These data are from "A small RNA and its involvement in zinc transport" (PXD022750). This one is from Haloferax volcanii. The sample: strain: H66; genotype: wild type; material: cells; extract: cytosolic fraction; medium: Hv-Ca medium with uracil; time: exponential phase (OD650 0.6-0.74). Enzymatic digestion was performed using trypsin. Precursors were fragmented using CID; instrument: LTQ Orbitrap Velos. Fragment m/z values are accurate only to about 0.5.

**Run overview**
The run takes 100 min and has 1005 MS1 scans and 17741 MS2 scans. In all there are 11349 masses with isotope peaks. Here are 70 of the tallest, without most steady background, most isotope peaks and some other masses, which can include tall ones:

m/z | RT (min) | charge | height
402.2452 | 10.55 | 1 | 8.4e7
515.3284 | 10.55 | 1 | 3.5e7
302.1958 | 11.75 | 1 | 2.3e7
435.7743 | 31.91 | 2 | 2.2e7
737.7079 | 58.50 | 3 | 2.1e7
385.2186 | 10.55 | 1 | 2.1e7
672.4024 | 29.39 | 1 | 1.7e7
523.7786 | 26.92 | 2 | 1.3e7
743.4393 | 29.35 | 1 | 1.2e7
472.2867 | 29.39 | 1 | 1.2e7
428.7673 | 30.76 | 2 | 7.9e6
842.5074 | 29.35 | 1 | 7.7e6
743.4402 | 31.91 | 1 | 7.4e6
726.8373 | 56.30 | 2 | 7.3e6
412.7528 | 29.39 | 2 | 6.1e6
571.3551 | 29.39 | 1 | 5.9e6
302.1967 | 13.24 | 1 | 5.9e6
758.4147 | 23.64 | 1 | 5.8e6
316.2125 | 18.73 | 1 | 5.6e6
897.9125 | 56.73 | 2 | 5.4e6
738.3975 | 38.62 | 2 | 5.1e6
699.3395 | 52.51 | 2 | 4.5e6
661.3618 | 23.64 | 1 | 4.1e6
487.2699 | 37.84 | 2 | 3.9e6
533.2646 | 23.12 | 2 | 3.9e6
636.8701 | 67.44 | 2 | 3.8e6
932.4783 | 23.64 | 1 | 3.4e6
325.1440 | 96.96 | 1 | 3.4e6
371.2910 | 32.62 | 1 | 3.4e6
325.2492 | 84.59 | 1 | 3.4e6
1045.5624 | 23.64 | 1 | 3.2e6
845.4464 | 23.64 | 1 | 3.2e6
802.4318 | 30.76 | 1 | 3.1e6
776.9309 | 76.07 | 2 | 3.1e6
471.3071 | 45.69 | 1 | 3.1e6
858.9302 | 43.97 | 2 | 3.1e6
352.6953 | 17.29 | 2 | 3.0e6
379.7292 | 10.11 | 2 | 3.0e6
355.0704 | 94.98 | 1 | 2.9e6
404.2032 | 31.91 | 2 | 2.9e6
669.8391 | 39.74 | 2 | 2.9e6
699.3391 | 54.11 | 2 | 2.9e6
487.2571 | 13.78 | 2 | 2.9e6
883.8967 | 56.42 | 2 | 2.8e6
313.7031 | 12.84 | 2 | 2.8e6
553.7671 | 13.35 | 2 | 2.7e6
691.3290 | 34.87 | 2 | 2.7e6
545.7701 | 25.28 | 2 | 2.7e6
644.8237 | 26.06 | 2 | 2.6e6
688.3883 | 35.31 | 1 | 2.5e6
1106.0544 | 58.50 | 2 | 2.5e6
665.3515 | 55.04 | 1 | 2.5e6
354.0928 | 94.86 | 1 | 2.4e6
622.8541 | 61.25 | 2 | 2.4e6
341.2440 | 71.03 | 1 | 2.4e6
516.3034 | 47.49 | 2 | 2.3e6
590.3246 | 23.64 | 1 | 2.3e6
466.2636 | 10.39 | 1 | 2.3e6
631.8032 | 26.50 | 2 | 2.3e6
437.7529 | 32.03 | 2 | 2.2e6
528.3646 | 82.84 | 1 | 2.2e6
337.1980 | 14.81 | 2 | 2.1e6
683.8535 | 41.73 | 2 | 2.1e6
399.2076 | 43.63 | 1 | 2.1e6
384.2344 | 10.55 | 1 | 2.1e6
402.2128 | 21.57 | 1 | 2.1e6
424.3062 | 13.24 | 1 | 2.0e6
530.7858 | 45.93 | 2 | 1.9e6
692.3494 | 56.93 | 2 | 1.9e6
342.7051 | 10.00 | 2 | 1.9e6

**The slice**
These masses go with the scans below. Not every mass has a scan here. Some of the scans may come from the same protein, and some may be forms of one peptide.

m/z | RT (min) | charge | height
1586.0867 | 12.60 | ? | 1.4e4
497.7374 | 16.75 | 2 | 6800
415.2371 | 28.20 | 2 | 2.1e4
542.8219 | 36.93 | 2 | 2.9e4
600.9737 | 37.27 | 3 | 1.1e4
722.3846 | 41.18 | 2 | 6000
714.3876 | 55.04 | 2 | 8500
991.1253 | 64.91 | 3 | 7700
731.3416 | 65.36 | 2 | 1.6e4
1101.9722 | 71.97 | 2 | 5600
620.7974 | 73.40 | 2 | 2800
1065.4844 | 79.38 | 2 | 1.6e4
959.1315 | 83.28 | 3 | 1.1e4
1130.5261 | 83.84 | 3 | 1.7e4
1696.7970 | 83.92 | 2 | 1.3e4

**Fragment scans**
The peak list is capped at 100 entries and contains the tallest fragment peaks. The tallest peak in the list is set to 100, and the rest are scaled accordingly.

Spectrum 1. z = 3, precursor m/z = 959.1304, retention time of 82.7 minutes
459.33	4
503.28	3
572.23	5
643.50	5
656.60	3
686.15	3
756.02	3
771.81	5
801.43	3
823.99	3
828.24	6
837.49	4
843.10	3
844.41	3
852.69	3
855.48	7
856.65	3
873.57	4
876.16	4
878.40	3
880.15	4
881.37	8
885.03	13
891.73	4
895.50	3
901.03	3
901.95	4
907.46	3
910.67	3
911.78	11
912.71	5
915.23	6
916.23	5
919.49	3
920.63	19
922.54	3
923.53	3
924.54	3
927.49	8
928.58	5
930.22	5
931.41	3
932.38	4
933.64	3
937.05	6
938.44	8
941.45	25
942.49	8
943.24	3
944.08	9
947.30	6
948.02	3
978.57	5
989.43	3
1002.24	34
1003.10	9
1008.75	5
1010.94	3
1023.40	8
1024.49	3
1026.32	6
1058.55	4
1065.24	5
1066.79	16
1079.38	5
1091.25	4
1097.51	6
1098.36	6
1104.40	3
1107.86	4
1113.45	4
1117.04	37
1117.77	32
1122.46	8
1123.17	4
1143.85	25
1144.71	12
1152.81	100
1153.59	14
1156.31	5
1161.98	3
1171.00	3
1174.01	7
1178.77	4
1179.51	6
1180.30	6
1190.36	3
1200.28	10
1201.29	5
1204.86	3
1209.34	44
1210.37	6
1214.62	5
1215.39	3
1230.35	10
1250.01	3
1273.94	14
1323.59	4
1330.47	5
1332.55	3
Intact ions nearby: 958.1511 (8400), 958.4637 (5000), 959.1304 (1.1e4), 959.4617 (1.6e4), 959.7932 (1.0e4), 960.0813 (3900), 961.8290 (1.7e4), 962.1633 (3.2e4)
Leading candidate: TDLEIATEYANLADEELREEFFTR
P(correct): 99%
Not ruled out: -
Source protein: phosphoenolpyruvate carboxylase (ppc, A0A8T5CJC9)
Peak identities:
m/z 1152.81: y19^2+
m/z 1209.34: y20^2+
m/z 1117.04: y18^2+
m/z 1002.24: y16^2+
m/z 920.63: y15^2+
m/z 1066.79: y17^2+
m/z 1273.94: y21^2+
m/z 885.03: y14^2+
m/z 911.78: y15-H2O^2+ or y15-NH3^2+
m/z 1200.28: y20-H2O^2+
m/z 1097.51: y8
m/z 572.23: b5
m/z 459.33: b4

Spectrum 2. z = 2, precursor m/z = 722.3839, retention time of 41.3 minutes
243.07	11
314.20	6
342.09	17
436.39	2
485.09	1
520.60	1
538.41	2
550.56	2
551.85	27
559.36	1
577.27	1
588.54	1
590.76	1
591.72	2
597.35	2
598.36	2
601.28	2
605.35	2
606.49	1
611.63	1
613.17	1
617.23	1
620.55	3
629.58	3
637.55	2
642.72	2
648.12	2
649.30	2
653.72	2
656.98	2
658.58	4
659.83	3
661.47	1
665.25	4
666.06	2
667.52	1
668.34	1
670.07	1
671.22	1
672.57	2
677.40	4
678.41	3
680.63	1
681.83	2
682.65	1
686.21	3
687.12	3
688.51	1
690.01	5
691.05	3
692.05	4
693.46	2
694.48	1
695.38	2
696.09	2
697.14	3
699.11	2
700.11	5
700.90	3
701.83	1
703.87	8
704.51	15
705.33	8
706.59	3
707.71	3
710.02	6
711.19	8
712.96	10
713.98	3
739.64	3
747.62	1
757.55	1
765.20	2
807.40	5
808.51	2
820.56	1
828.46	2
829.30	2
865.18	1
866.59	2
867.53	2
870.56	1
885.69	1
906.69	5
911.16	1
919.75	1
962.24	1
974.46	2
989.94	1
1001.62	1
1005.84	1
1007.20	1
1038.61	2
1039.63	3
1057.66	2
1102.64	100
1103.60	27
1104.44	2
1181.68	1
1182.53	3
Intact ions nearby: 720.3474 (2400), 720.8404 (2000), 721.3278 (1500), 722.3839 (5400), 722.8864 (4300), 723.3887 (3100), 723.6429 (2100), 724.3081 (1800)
Leading candidate: NAGVPVVTM[Oxidation]GDVIR
P(correct): 99%
Not ruled out: -
Source protein: Flagellar hook-basal body complex protein FliE (fliE, A0A558GAD8)
Peak identities:
m/z 1102.64: y10
m/z 551.85: y10^2+
m/z 1103.60: y10 isotope
m/z 342.09: b4
m/z 243.07: b3
m/z 314.20: a4
m/z 807.40: y7
m/z 1039.63: b11-H2O
m/z 808.51: y7 isotope

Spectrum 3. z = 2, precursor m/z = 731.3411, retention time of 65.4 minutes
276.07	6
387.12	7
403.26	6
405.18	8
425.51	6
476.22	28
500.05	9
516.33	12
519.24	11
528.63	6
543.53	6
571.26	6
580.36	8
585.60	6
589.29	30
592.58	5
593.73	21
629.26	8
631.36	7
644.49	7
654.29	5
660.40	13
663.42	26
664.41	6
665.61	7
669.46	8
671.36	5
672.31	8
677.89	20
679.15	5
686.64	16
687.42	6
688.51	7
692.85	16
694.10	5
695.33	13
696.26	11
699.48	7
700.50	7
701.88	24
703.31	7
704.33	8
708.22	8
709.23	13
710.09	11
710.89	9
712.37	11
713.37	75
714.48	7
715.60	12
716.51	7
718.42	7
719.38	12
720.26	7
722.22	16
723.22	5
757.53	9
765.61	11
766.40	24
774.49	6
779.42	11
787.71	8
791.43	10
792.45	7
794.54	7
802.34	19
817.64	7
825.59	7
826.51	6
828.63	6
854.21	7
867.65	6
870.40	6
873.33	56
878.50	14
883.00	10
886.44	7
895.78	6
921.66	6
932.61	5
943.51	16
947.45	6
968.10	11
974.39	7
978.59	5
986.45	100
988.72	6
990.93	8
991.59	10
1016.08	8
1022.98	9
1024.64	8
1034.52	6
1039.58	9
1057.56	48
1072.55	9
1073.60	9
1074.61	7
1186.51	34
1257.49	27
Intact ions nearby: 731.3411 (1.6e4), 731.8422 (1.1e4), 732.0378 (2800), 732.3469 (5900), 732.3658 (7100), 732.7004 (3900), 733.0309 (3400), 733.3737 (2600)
Leading candidate: LFEEGPEALAEADA
P(correct): 99%
Not ruled out: -
Source protein: Flagellar hook-basal body complex protein FliE (fliE, A0A558GAD8)
Peak identities:
m/z 986.45: b9
m/z 873.33: b8
m/z 1057.56: b10
m/z 1186.51: b11
m/z 589.29: y6
m/z 476.22: y5
m/z 1257.49: b12
m/z 802.34: b7
m/z 722.22: p-H2O^2+
m/z 943.51: y10
m/z 660.40: y7
m/z 519.24: b4
m/z 1072.55: y11
m/z 1039.58: b10-H2O
m/z 405.18: y4
m/z 886.44: y9
m/z 387.12: y4-H2O
m/z 571.26: y6-H2O
m/z 276.07: y3

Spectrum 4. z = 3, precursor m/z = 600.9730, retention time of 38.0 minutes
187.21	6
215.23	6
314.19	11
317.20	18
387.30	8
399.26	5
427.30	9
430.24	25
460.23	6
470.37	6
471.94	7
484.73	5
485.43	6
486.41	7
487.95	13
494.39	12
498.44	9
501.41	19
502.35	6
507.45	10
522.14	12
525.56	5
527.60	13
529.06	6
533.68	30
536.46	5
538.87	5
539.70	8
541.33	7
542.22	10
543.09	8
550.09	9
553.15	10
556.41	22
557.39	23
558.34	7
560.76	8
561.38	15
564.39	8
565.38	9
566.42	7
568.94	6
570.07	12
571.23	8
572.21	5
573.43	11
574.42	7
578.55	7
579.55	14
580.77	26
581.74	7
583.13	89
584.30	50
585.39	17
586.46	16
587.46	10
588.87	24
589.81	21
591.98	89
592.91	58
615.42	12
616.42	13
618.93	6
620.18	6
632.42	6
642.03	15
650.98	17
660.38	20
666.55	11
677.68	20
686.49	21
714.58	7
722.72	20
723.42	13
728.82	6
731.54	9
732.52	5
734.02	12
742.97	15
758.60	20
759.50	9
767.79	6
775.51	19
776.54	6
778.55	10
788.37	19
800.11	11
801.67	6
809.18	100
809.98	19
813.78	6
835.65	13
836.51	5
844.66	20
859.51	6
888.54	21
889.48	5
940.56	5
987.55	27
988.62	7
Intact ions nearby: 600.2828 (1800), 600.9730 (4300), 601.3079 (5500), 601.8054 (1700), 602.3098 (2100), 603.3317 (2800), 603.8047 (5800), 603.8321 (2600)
Leading candidate: IATALREEEGDDAIAAR
P(correct): 99%
Not ruled out: -
Source protein: Flagellar hook-basal body complex protein FliE (fliE, A0A558GAD8)
Peak identities:
m/z 809.18: y15^2+
m/z 430.24: y4
m/z 686.49: b13^2+
m/z 758.60: y14^2+
m/z 844.66: y16^2+
m/z 788.37: y8
m/z 501.41: y5
m/z 317.20: y3
m/z 650.98: b12^2+
m/z 742.97: b14^2+
m/z 616.42: y6
m/z 666.55: y12^2+
m/z 778.55: b15^2+
m/z 507.45: b9^2+
m/z 731.54: y7
m/z 502.35: y5 isotope
m/z 470.37: b5
m/z 732.52: y7 isotope

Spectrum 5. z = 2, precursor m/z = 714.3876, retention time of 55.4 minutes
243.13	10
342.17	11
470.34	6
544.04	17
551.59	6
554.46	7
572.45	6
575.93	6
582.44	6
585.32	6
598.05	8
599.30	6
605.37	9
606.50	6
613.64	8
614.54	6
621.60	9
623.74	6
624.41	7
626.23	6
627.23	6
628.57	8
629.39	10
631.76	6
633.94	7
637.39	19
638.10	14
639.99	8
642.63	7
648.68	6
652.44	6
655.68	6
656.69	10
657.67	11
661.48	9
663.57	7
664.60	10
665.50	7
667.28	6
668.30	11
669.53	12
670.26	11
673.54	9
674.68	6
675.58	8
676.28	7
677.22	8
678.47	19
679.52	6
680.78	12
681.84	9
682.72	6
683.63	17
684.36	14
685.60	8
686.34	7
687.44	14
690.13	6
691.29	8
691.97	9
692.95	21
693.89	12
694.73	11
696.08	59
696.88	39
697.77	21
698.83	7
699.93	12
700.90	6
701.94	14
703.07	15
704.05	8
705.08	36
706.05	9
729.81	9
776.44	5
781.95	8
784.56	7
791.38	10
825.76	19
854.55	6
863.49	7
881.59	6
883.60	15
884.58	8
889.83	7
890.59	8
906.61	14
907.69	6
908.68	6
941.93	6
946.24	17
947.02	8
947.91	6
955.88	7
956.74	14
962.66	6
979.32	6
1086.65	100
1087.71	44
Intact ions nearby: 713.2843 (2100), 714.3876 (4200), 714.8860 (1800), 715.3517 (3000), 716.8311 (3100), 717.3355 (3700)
Compared with scan 2, the neutral mass is about 15.99 Da lighter. Recurring here: scan 2's b3 and b4. Moved by the same mass, divided by the ion's charge: scan 2's y7 to 791.38, y10 to 1086.65, y10^2+ to 544.04.
Leading candidate: NAGVPVVTMGDVIR
P(correct): 95%
Not ruled out: -
Source protein: Flagellar hook-basal body complex protein FliE (fliE, A0A558GAD8)
Peak identities:
m/z 1086.65: y10
m/z 1087.71: y10 isotope
m/z 705.08: p-H2O^2+
m/z 637.39: b7
m/z 544.04: y10^2+
m/z 342.17: b4
m/z 657.67: y13^2+
m/z 791.38: y7
m/z 243.13: b3
m/z 890.59: y8

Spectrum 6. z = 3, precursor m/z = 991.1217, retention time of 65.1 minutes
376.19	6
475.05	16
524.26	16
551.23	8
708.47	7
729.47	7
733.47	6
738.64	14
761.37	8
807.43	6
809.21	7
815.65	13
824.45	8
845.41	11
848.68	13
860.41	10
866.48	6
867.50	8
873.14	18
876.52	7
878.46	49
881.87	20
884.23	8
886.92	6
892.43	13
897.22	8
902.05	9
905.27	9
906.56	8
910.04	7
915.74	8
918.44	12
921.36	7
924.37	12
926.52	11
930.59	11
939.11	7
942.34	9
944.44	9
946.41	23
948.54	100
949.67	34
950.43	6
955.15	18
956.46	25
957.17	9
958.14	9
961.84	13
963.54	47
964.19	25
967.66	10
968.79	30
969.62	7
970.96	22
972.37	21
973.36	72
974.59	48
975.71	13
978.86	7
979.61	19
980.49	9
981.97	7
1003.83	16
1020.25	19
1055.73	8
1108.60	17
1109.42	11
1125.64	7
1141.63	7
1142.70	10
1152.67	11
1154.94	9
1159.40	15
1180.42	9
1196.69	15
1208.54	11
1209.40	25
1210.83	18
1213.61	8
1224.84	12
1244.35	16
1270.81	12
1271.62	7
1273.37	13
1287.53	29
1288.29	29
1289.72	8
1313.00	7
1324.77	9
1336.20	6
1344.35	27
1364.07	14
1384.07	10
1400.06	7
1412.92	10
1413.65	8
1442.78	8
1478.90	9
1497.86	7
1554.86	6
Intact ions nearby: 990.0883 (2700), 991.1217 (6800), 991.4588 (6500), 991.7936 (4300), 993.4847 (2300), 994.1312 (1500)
Leading candidate: QGVISAGRDEEAGM[Oxidation]DDDGGFPITIDYVK
P(correct): 99%
Not ruled out: -
Source protein: Uracil phosphoribosyltransferase (upp, A0A558GEF9)
Peak identities:
m/z 948.54: y8
m/z 949.67: y8 isotope
m/z 1287.53: y24^2+
m/z 1344.35: y25^2+
m/z 881.87: b17^2+
m/z 1108.60: b22-H2O^2+
m/z 524.26: y4
m/z 1244.35: y23^2+
m/z 1364.07: b26^2+
m/z 1224.84: b24^2+
m/z 1208.54: y22^2+
m/z 1152.67: y10
m/z 1142.70: b11
m/z 1180.42: y21^2+
m/z 1324.77: y12
m/z 824.45: b16^2+
m/z 867.50: b9-NH3
m/z 915.74: y17^2+
m/z 906.56: y17-H2O^2+
m/z 1213.61: b12
m/z 939.11: b19^2+
m/z 1125.64: b11-NH3
m/z 866.48: b9-H2O
m/z 1554.86: y14

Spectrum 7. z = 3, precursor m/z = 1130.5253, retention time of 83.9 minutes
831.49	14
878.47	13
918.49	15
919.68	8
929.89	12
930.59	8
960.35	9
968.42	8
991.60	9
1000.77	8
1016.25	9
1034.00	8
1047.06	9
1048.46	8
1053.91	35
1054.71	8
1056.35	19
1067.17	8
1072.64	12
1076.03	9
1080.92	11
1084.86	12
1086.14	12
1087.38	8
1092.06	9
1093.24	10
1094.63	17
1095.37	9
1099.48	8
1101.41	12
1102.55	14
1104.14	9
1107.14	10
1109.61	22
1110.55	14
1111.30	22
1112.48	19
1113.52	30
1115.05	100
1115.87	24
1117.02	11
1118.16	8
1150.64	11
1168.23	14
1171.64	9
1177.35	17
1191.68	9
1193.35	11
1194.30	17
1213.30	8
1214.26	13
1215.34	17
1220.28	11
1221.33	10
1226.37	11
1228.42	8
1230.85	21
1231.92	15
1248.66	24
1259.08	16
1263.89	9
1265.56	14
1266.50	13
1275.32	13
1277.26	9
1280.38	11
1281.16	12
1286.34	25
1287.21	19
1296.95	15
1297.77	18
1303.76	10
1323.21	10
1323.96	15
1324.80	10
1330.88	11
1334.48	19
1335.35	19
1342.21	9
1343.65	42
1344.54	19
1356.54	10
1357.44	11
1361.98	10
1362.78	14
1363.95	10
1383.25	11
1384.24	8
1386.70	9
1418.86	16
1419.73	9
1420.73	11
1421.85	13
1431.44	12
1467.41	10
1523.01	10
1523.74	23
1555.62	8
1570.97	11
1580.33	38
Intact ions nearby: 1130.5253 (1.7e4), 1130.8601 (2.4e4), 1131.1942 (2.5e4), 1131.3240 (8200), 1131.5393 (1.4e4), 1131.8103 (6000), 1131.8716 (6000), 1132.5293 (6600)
Leading candidate: EASQEGTLEDGILDTLDALDDEEVDEELLGR
P(correct): 90%
Not ruled out: -
Source protein: phosphoenolpyruvate carboxylase (ppc, A0A8T5CJC9)
Peak identities:
m/z 1343.65: b13
m/z 1230.85: b23^2+ or b12
m/z 1418.86: y12
m/z 831.49: y7
m/z 1080.92: y19^2+
m/z 1280.38: b24^2+
m/z 1303.76: y11
m/z 1419.73: y12 isotope
m/z 930.59: y8
m/z 1099.48: b11-H2O

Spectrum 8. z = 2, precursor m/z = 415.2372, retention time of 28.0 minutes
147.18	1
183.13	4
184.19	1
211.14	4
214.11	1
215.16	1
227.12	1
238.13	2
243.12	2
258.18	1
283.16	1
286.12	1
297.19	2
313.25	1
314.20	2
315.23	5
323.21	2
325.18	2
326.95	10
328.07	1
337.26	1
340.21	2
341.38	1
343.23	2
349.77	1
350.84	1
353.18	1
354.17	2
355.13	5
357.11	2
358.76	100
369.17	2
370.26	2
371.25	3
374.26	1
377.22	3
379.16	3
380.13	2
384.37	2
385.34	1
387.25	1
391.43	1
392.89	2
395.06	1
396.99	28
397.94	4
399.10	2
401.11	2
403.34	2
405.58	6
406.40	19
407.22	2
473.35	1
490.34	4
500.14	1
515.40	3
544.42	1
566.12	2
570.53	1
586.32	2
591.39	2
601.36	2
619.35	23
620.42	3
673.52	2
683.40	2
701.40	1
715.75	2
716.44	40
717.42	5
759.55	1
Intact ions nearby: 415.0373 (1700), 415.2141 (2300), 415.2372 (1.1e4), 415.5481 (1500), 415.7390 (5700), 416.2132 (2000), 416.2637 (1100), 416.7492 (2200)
Leading candidate: LPEITEK
P(correct): 98%
Not ruled out: -
Source protein: Uracil phosphoribosyltransferase (upp, A0A558GEF9)
Peak identities:
m/z 358.76: y6^2+
m/z 716.44: y6
m/z 619.35: y5
m/z 406.40: p-H2O^2+
m/z 717.42: y6 isotope
m/z 183.13: a2
m/z 211.14: b2
m/z 490.34: y4
m/z 377.22: y3
m/z 620.42: y5 isotope
m/z 340.21: b3
m/z 683.40: b6

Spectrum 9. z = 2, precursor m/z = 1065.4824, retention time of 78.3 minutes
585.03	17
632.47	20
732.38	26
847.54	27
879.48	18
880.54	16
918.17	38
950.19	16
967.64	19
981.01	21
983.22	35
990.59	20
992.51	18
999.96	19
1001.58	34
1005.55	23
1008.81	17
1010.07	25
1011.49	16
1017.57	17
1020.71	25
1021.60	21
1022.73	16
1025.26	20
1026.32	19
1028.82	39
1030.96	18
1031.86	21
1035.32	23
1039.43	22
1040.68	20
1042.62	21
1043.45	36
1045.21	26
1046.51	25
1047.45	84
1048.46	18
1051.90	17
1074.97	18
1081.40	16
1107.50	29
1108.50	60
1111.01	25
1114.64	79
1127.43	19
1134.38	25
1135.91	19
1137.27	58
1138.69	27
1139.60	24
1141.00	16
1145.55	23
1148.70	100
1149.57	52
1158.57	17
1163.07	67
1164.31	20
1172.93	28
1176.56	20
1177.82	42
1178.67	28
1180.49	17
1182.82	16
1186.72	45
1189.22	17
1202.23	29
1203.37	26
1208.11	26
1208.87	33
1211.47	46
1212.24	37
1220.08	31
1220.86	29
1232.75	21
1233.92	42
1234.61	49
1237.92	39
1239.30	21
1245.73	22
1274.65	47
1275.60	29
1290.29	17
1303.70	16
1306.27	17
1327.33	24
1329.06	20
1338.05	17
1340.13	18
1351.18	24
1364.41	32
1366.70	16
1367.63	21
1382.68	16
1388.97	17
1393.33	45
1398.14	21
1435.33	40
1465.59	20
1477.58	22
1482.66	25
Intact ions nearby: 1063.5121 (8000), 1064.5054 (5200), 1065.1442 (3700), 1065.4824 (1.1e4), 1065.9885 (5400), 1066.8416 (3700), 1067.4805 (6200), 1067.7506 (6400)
Leading candidate: LTEEYEDAADLM[Oxidation]LDISER via the M+1 peak
P(correct): 60%
Not ruled out: -
Source protein: phosphoenolpyruvate carboxylase (ppc, A0A8T5CJC9), if the peptide is right
Peak identities:
m/z 1137.27: b10
m/z 1364.41: y12
m/z 1107.50: y9
m/z 732.38: y6
m/z 879.48: y7
m/z 992.51: y8

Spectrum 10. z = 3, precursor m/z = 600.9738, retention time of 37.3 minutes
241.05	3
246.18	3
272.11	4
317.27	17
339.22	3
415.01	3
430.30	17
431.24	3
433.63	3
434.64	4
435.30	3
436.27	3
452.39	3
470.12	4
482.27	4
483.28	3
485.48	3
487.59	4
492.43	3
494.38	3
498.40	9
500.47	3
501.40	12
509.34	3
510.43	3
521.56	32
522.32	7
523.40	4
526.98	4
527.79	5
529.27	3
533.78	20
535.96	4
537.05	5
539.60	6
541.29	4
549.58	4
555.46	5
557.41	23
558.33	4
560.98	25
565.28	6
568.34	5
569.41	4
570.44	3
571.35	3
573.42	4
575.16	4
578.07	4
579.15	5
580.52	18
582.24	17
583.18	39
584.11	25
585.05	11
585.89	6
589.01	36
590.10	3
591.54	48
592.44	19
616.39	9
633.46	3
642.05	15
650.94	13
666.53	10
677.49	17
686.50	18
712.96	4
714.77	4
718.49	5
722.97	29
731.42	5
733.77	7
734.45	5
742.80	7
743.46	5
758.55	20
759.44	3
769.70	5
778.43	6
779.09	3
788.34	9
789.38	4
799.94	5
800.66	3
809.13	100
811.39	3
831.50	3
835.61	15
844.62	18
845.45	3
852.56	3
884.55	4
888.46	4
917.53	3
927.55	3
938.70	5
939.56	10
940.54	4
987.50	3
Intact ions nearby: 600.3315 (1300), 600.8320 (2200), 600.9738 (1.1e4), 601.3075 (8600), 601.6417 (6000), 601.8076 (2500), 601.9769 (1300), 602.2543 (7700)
Same precursor as scan 4. The peaks in common include scan 4's y5, y6, y7, y8, y12^2+, y14^2+, y15^2+ and y16^2+.
Leading candidate: IATALREEEGDDAIAAR
P(correct): 99%
Not ruled out: -
Source protein: Flagellar hook-basal body complex protein FliE (fliE, A0A558GAD8)
Peak identities:
m/z 809.13: y15^2+
m/z 722.97: y13^2+
m/z 758.55: y14^2+
m/z 844.62: y16^2+
m/z 686.50: b13^2+
m/z 430.30: y4
m/z 677.49: b13-H2O^2+
m/z 317.27: y3
m/z 835.61: y16-H2O^2+
m/z 642.05: b12-H2O^2+
m/z 650.94: b12^2+
m/z 501.40: y5
m/z 666.53: y12^2+
m/z 616.39: y6
m/z 788.34: y8
m/z 498.40: b9-H2O^2+
m/z 731.42: y7
m/z 789.38: y8 isotope
m/z 884.55: b8
m/z 917.53: y9
m/z 431.24: y4 isotope
m/z 246.18: y2

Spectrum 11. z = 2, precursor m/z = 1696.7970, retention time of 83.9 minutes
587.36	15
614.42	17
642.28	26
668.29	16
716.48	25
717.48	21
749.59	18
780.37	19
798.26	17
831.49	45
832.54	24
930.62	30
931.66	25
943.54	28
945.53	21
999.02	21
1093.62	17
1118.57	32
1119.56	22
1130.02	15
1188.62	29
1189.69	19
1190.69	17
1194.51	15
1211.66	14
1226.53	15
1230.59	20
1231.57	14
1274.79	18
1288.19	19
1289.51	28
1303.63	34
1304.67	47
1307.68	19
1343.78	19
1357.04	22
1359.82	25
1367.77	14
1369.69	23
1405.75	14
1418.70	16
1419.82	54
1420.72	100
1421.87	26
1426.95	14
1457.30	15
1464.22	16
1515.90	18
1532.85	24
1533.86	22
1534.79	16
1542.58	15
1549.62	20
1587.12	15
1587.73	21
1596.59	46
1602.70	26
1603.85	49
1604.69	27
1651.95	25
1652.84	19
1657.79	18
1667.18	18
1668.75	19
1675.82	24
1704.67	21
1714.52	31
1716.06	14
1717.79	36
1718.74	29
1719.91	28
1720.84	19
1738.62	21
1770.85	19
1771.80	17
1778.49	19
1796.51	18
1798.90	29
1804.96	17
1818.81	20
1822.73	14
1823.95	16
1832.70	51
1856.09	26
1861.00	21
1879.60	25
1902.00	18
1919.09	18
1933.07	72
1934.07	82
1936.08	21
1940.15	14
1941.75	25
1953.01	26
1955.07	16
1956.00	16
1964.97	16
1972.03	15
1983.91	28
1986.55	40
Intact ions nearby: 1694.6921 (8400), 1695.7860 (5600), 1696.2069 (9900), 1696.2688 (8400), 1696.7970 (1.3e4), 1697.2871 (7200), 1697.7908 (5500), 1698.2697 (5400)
Leading candidate: EASQEGTLEDGILDTLDALDDEEVDEELLGR via the M+3 peak
P(correct): 80%
Not ruled out: -
Source protein: phosphoenolpyruvate carboxylase (ppc, A0A8T5CJC9), if the peptide is right
Peak identities:
m/z 831.49: y7
m/z 1717.79: y15
m/z 1303.63: y11
m/z 930.62: y8
m/z 1188.62: y10
m/z 1718.74: y15 isotope
m/z 1602.70: y14
m/z 716.48: y6
m/z 832.54: y7 isotope
m/z 945.53: b9
m/z 1230.59: b12
m/z 1189.69: y10 isotope
m/z 1343.78: b13
m/z 1770.85: b17-NH3
m/z 1771.80: b17-NH3 isotope
m/z 1418.70: y12
m/z 1972.03: b19
m/z 587.36: y5
m/z 1231.57: b12 isotope

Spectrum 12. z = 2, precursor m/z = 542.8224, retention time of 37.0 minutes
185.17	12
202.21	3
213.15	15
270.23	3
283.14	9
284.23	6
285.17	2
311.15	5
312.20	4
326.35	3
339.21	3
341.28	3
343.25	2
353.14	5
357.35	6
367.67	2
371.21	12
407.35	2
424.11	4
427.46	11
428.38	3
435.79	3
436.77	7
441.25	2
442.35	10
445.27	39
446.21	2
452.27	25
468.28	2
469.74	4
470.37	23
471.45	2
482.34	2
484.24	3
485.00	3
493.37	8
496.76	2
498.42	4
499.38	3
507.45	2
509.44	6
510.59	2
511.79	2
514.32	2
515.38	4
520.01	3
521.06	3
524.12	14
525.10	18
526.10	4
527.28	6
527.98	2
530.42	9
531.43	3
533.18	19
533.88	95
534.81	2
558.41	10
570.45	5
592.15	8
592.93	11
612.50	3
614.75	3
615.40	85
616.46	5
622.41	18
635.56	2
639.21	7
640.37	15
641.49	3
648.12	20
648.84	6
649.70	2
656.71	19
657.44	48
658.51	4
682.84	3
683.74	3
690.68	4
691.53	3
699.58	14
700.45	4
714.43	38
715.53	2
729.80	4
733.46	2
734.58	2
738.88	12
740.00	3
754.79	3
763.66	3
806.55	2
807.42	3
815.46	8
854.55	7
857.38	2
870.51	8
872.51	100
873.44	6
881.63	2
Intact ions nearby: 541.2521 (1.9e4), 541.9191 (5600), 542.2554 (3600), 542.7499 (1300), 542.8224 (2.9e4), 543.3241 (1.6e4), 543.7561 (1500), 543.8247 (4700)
Leading candidate: VIGTVGLPGSGK
P(correct): 99%
Not ruled out: -
Source protein: Flagellar hook-basal body complex protein FliE (fliE, A0A558GAD8)
Peak identities:
m/z 872.51: y10
m/z 533.88: p-H2O^2+
m/z 615.40: y7
m/z 445.27: y5
m/z 714.43: y8
m/z 452.27: b5-H2O
m/z 470.37: b5
m/z 622.41: b7-H2O
m/z 640.37: b7
m/z 213.15: b2
m/z 185.17: a2
m/z 371.21: b4
m/z 558.41: y6
m/z 442.35: a5
m/z 493.37: y11^2+
m/z 815.46: y9
m/z 854.55: y10-H2O
m/z 873.44: y10 isotope
m/z 527.28: b6
m/z 616.46: y7 isotope
m/z 641.49: b7 isotope
m/z 270.23: b3
m/z 471.45: b5 isotope
m/z 446.21: y5 isotope
m/z 715.53: y8 isotope

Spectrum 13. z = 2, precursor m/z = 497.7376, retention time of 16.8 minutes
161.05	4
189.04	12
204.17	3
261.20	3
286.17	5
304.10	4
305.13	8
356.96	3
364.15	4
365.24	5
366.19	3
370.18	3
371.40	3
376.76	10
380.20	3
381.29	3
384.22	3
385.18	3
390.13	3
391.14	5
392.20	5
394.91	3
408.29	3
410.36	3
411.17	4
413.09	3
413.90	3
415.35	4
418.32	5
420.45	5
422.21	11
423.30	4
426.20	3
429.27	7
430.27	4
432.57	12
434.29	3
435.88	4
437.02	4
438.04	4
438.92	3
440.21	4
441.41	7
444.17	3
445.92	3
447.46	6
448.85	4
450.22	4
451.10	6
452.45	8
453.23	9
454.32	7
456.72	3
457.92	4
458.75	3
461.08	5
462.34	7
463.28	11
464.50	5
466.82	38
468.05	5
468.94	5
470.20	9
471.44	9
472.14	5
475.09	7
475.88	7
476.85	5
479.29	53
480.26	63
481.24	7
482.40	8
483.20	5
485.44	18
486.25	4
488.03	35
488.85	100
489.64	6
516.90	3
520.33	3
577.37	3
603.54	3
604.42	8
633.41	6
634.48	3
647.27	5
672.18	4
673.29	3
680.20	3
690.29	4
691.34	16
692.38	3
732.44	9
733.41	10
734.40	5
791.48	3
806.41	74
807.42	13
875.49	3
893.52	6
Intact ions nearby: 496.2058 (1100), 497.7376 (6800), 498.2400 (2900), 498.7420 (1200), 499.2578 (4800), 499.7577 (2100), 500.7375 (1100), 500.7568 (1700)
Leading candidate: TSDSDALTGK
P(correct): 99%
Not ruled out: -
Source protein: NfeD family protein (FQA18_15300, A0A558G7S6)
Peak identities:
m/z 488.85: p-H2O^2+
m/z 806.41: y8
m/z 691.34: y7
m/z 807.42: y8 isotope
m/z 189.04: b2
m/z 305.13: y3
m/z 604.42: y6
m/z 418.32: y4
m/z 286.17: b3-H2O
m/z 391.14: b4
m/z 304.10: b3
m/z 690.29: b7
m/z 161.05: a2
m/z 204.17: y2
m/z 692.38: y7 isotope

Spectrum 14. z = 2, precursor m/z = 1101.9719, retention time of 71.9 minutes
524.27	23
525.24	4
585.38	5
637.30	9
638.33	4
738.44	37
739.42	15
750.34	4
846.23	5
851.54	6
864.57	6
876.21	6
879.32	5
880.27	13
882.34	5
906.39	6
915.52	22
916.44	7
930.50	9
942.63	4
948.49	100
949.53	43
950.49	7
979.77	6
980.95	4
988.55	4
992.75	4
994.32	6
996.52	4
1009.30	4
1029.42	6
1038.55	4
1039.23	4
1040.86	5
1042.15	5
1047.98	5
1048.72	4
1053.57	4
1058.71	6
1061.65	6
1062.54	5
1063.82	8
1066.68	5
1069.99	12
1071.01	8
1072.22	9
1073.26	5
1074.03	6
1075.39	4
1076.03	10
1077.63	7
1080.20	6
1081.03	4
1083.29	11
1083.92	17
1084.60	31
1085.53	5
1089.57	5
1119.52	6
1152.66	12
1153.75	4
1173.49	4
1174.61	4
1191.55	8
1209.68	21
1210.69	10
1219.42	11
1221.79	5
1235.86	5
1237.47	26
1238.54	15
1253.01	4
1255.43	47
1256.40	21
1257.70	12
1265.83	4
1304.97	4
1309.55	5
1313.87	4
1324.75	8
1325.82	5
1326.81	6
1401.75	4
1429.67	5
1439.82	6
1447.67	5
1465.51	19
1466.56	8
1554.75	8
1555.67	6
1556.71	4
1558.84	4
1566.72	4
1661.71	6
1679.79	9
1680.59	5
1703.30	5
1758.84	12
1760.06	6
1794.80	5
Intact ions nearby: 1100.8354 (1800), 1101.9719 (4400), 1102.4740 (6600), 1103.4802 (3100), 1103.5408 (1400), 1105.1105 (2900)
Against scan 6, the neutral mass is about 768.41 Da lighter. Recurring here: scan 6's y4, y8, y10, y12, y14 and y17^2+.
Leading candidate: DEEAGM[Oxidation]DDDGGFPITIDYVK
P(correct): 99%
Not ruled out: -
Source protein: Uracil phosphoribosyltransferase (upp, A0A558GEF9)
Peak identities:
m/z 948.49: y8
m/z 1255.43: b12
m/z 949.53: y8 isotope
m/z 738.44: y6
m/z 1237.47: b12-H2O
m/z 524.27: y4
m/z 915.52: y17^2+
m/z 1256.40: b12 isotope
m/z 1209.68: y11
m/z 1465.51: b14
m/z 739.42: y6 isotope
m/z 1238.54: b12-H2O isotope
m/z 880.27: y16^2+
m/z 1758.84: y16
m/z 1152.66: y10
m/z 1210.69: y11 isotope
m/z 1679.79: b16
m/z 930.50: y8-H2O
m/z 637.30: y5
m/z 1324.75: y12
m/z 1466.56: b14 isotope
m/z 1554.75: y14
m/z 1077.63: y9-H2O
m/z 1661.71: b16-H2O
m/z 1555.67: y14 isotope
m/z 851.54: y7
m/z 1439.82: y13
m/z 994.32: b9
m/z 879.32: b8
m/z 1325.82: y12 isotope
m/z 1794.80: b17
m/z 1153.75: y10 isotope
m/z 638.33: y5 isotope
m/z 525.24: y4 isotope
m/z 1566.72: b15

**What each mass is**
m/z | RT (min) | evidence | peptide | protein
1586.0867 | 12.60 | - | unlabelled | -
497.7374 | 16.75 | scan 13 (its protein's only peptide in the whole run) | TSDSDALTGK | NfeD family protein (A0A558G7S6) (rests on one peptide)
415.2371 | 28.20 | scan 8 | LPEITEK | upp
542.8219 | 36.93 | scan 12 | VIGTVGLPGSGK | fliE
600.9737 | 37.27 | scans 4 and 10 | IATALREEEGDDAIAAR | fliE
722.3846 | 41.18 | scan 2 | NAGVPVVTM[Oxidation]GDVIR | fliE
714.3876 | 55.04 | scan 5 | NAGVPVVTMGDVIR | fliE
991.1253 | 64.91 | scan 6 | QGVISAGRDEEAGM[Oxidation]DDDGGFPITIDYVK | upp
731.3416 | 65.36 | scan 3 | LFEEGPEALAEADA | fliE
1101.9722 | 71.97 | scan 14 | DEEAGM[Oxidation]DDDGGFPITIDYVK | upp
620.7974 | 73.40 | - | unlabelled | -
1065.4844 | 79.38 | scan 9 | LTEEYEDAADLM[Oxidation]LDISER via the M+1 peak (uncertain) | ppc, if the peptide is right
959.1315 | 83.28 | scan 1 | TDLEIATEYANLADEELREEFFTR | ppc
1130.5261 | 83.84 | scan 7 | EASQEGTLEDGILDTLDALDDEEVDEELLGR | ppc
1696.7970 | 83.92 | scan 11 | EASQEGTLEDGILDTLDALDDEEVDEELLGR via the M+3 peak (uncertain) | ppc, if the peptide is right

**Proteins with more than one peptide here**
- Scans 1 and 7: 2 peptides of phosphoenolpyruvate carboxylase (ppc, A0A8T5CJC9). These scans cover residues 96-126 and 797-820 of its 897 residues. Scans 9 and 11 may belong here too.
- Scans 2, 3, 4, 5, 10 and 12: 4 peptides of Flagellar hook-basal body complex protein FliE (fliE, A0A558GAD8). These scans cover residues 3-14, 23-36, 53-69 and 176-189 of its 189 residues.
- Scans 6, 8 and 14: 3 peptides of Uracil phosphoribosyltransferase (upp, A0A558GEF9). These scans cover residues 104-138 of its 226 residues.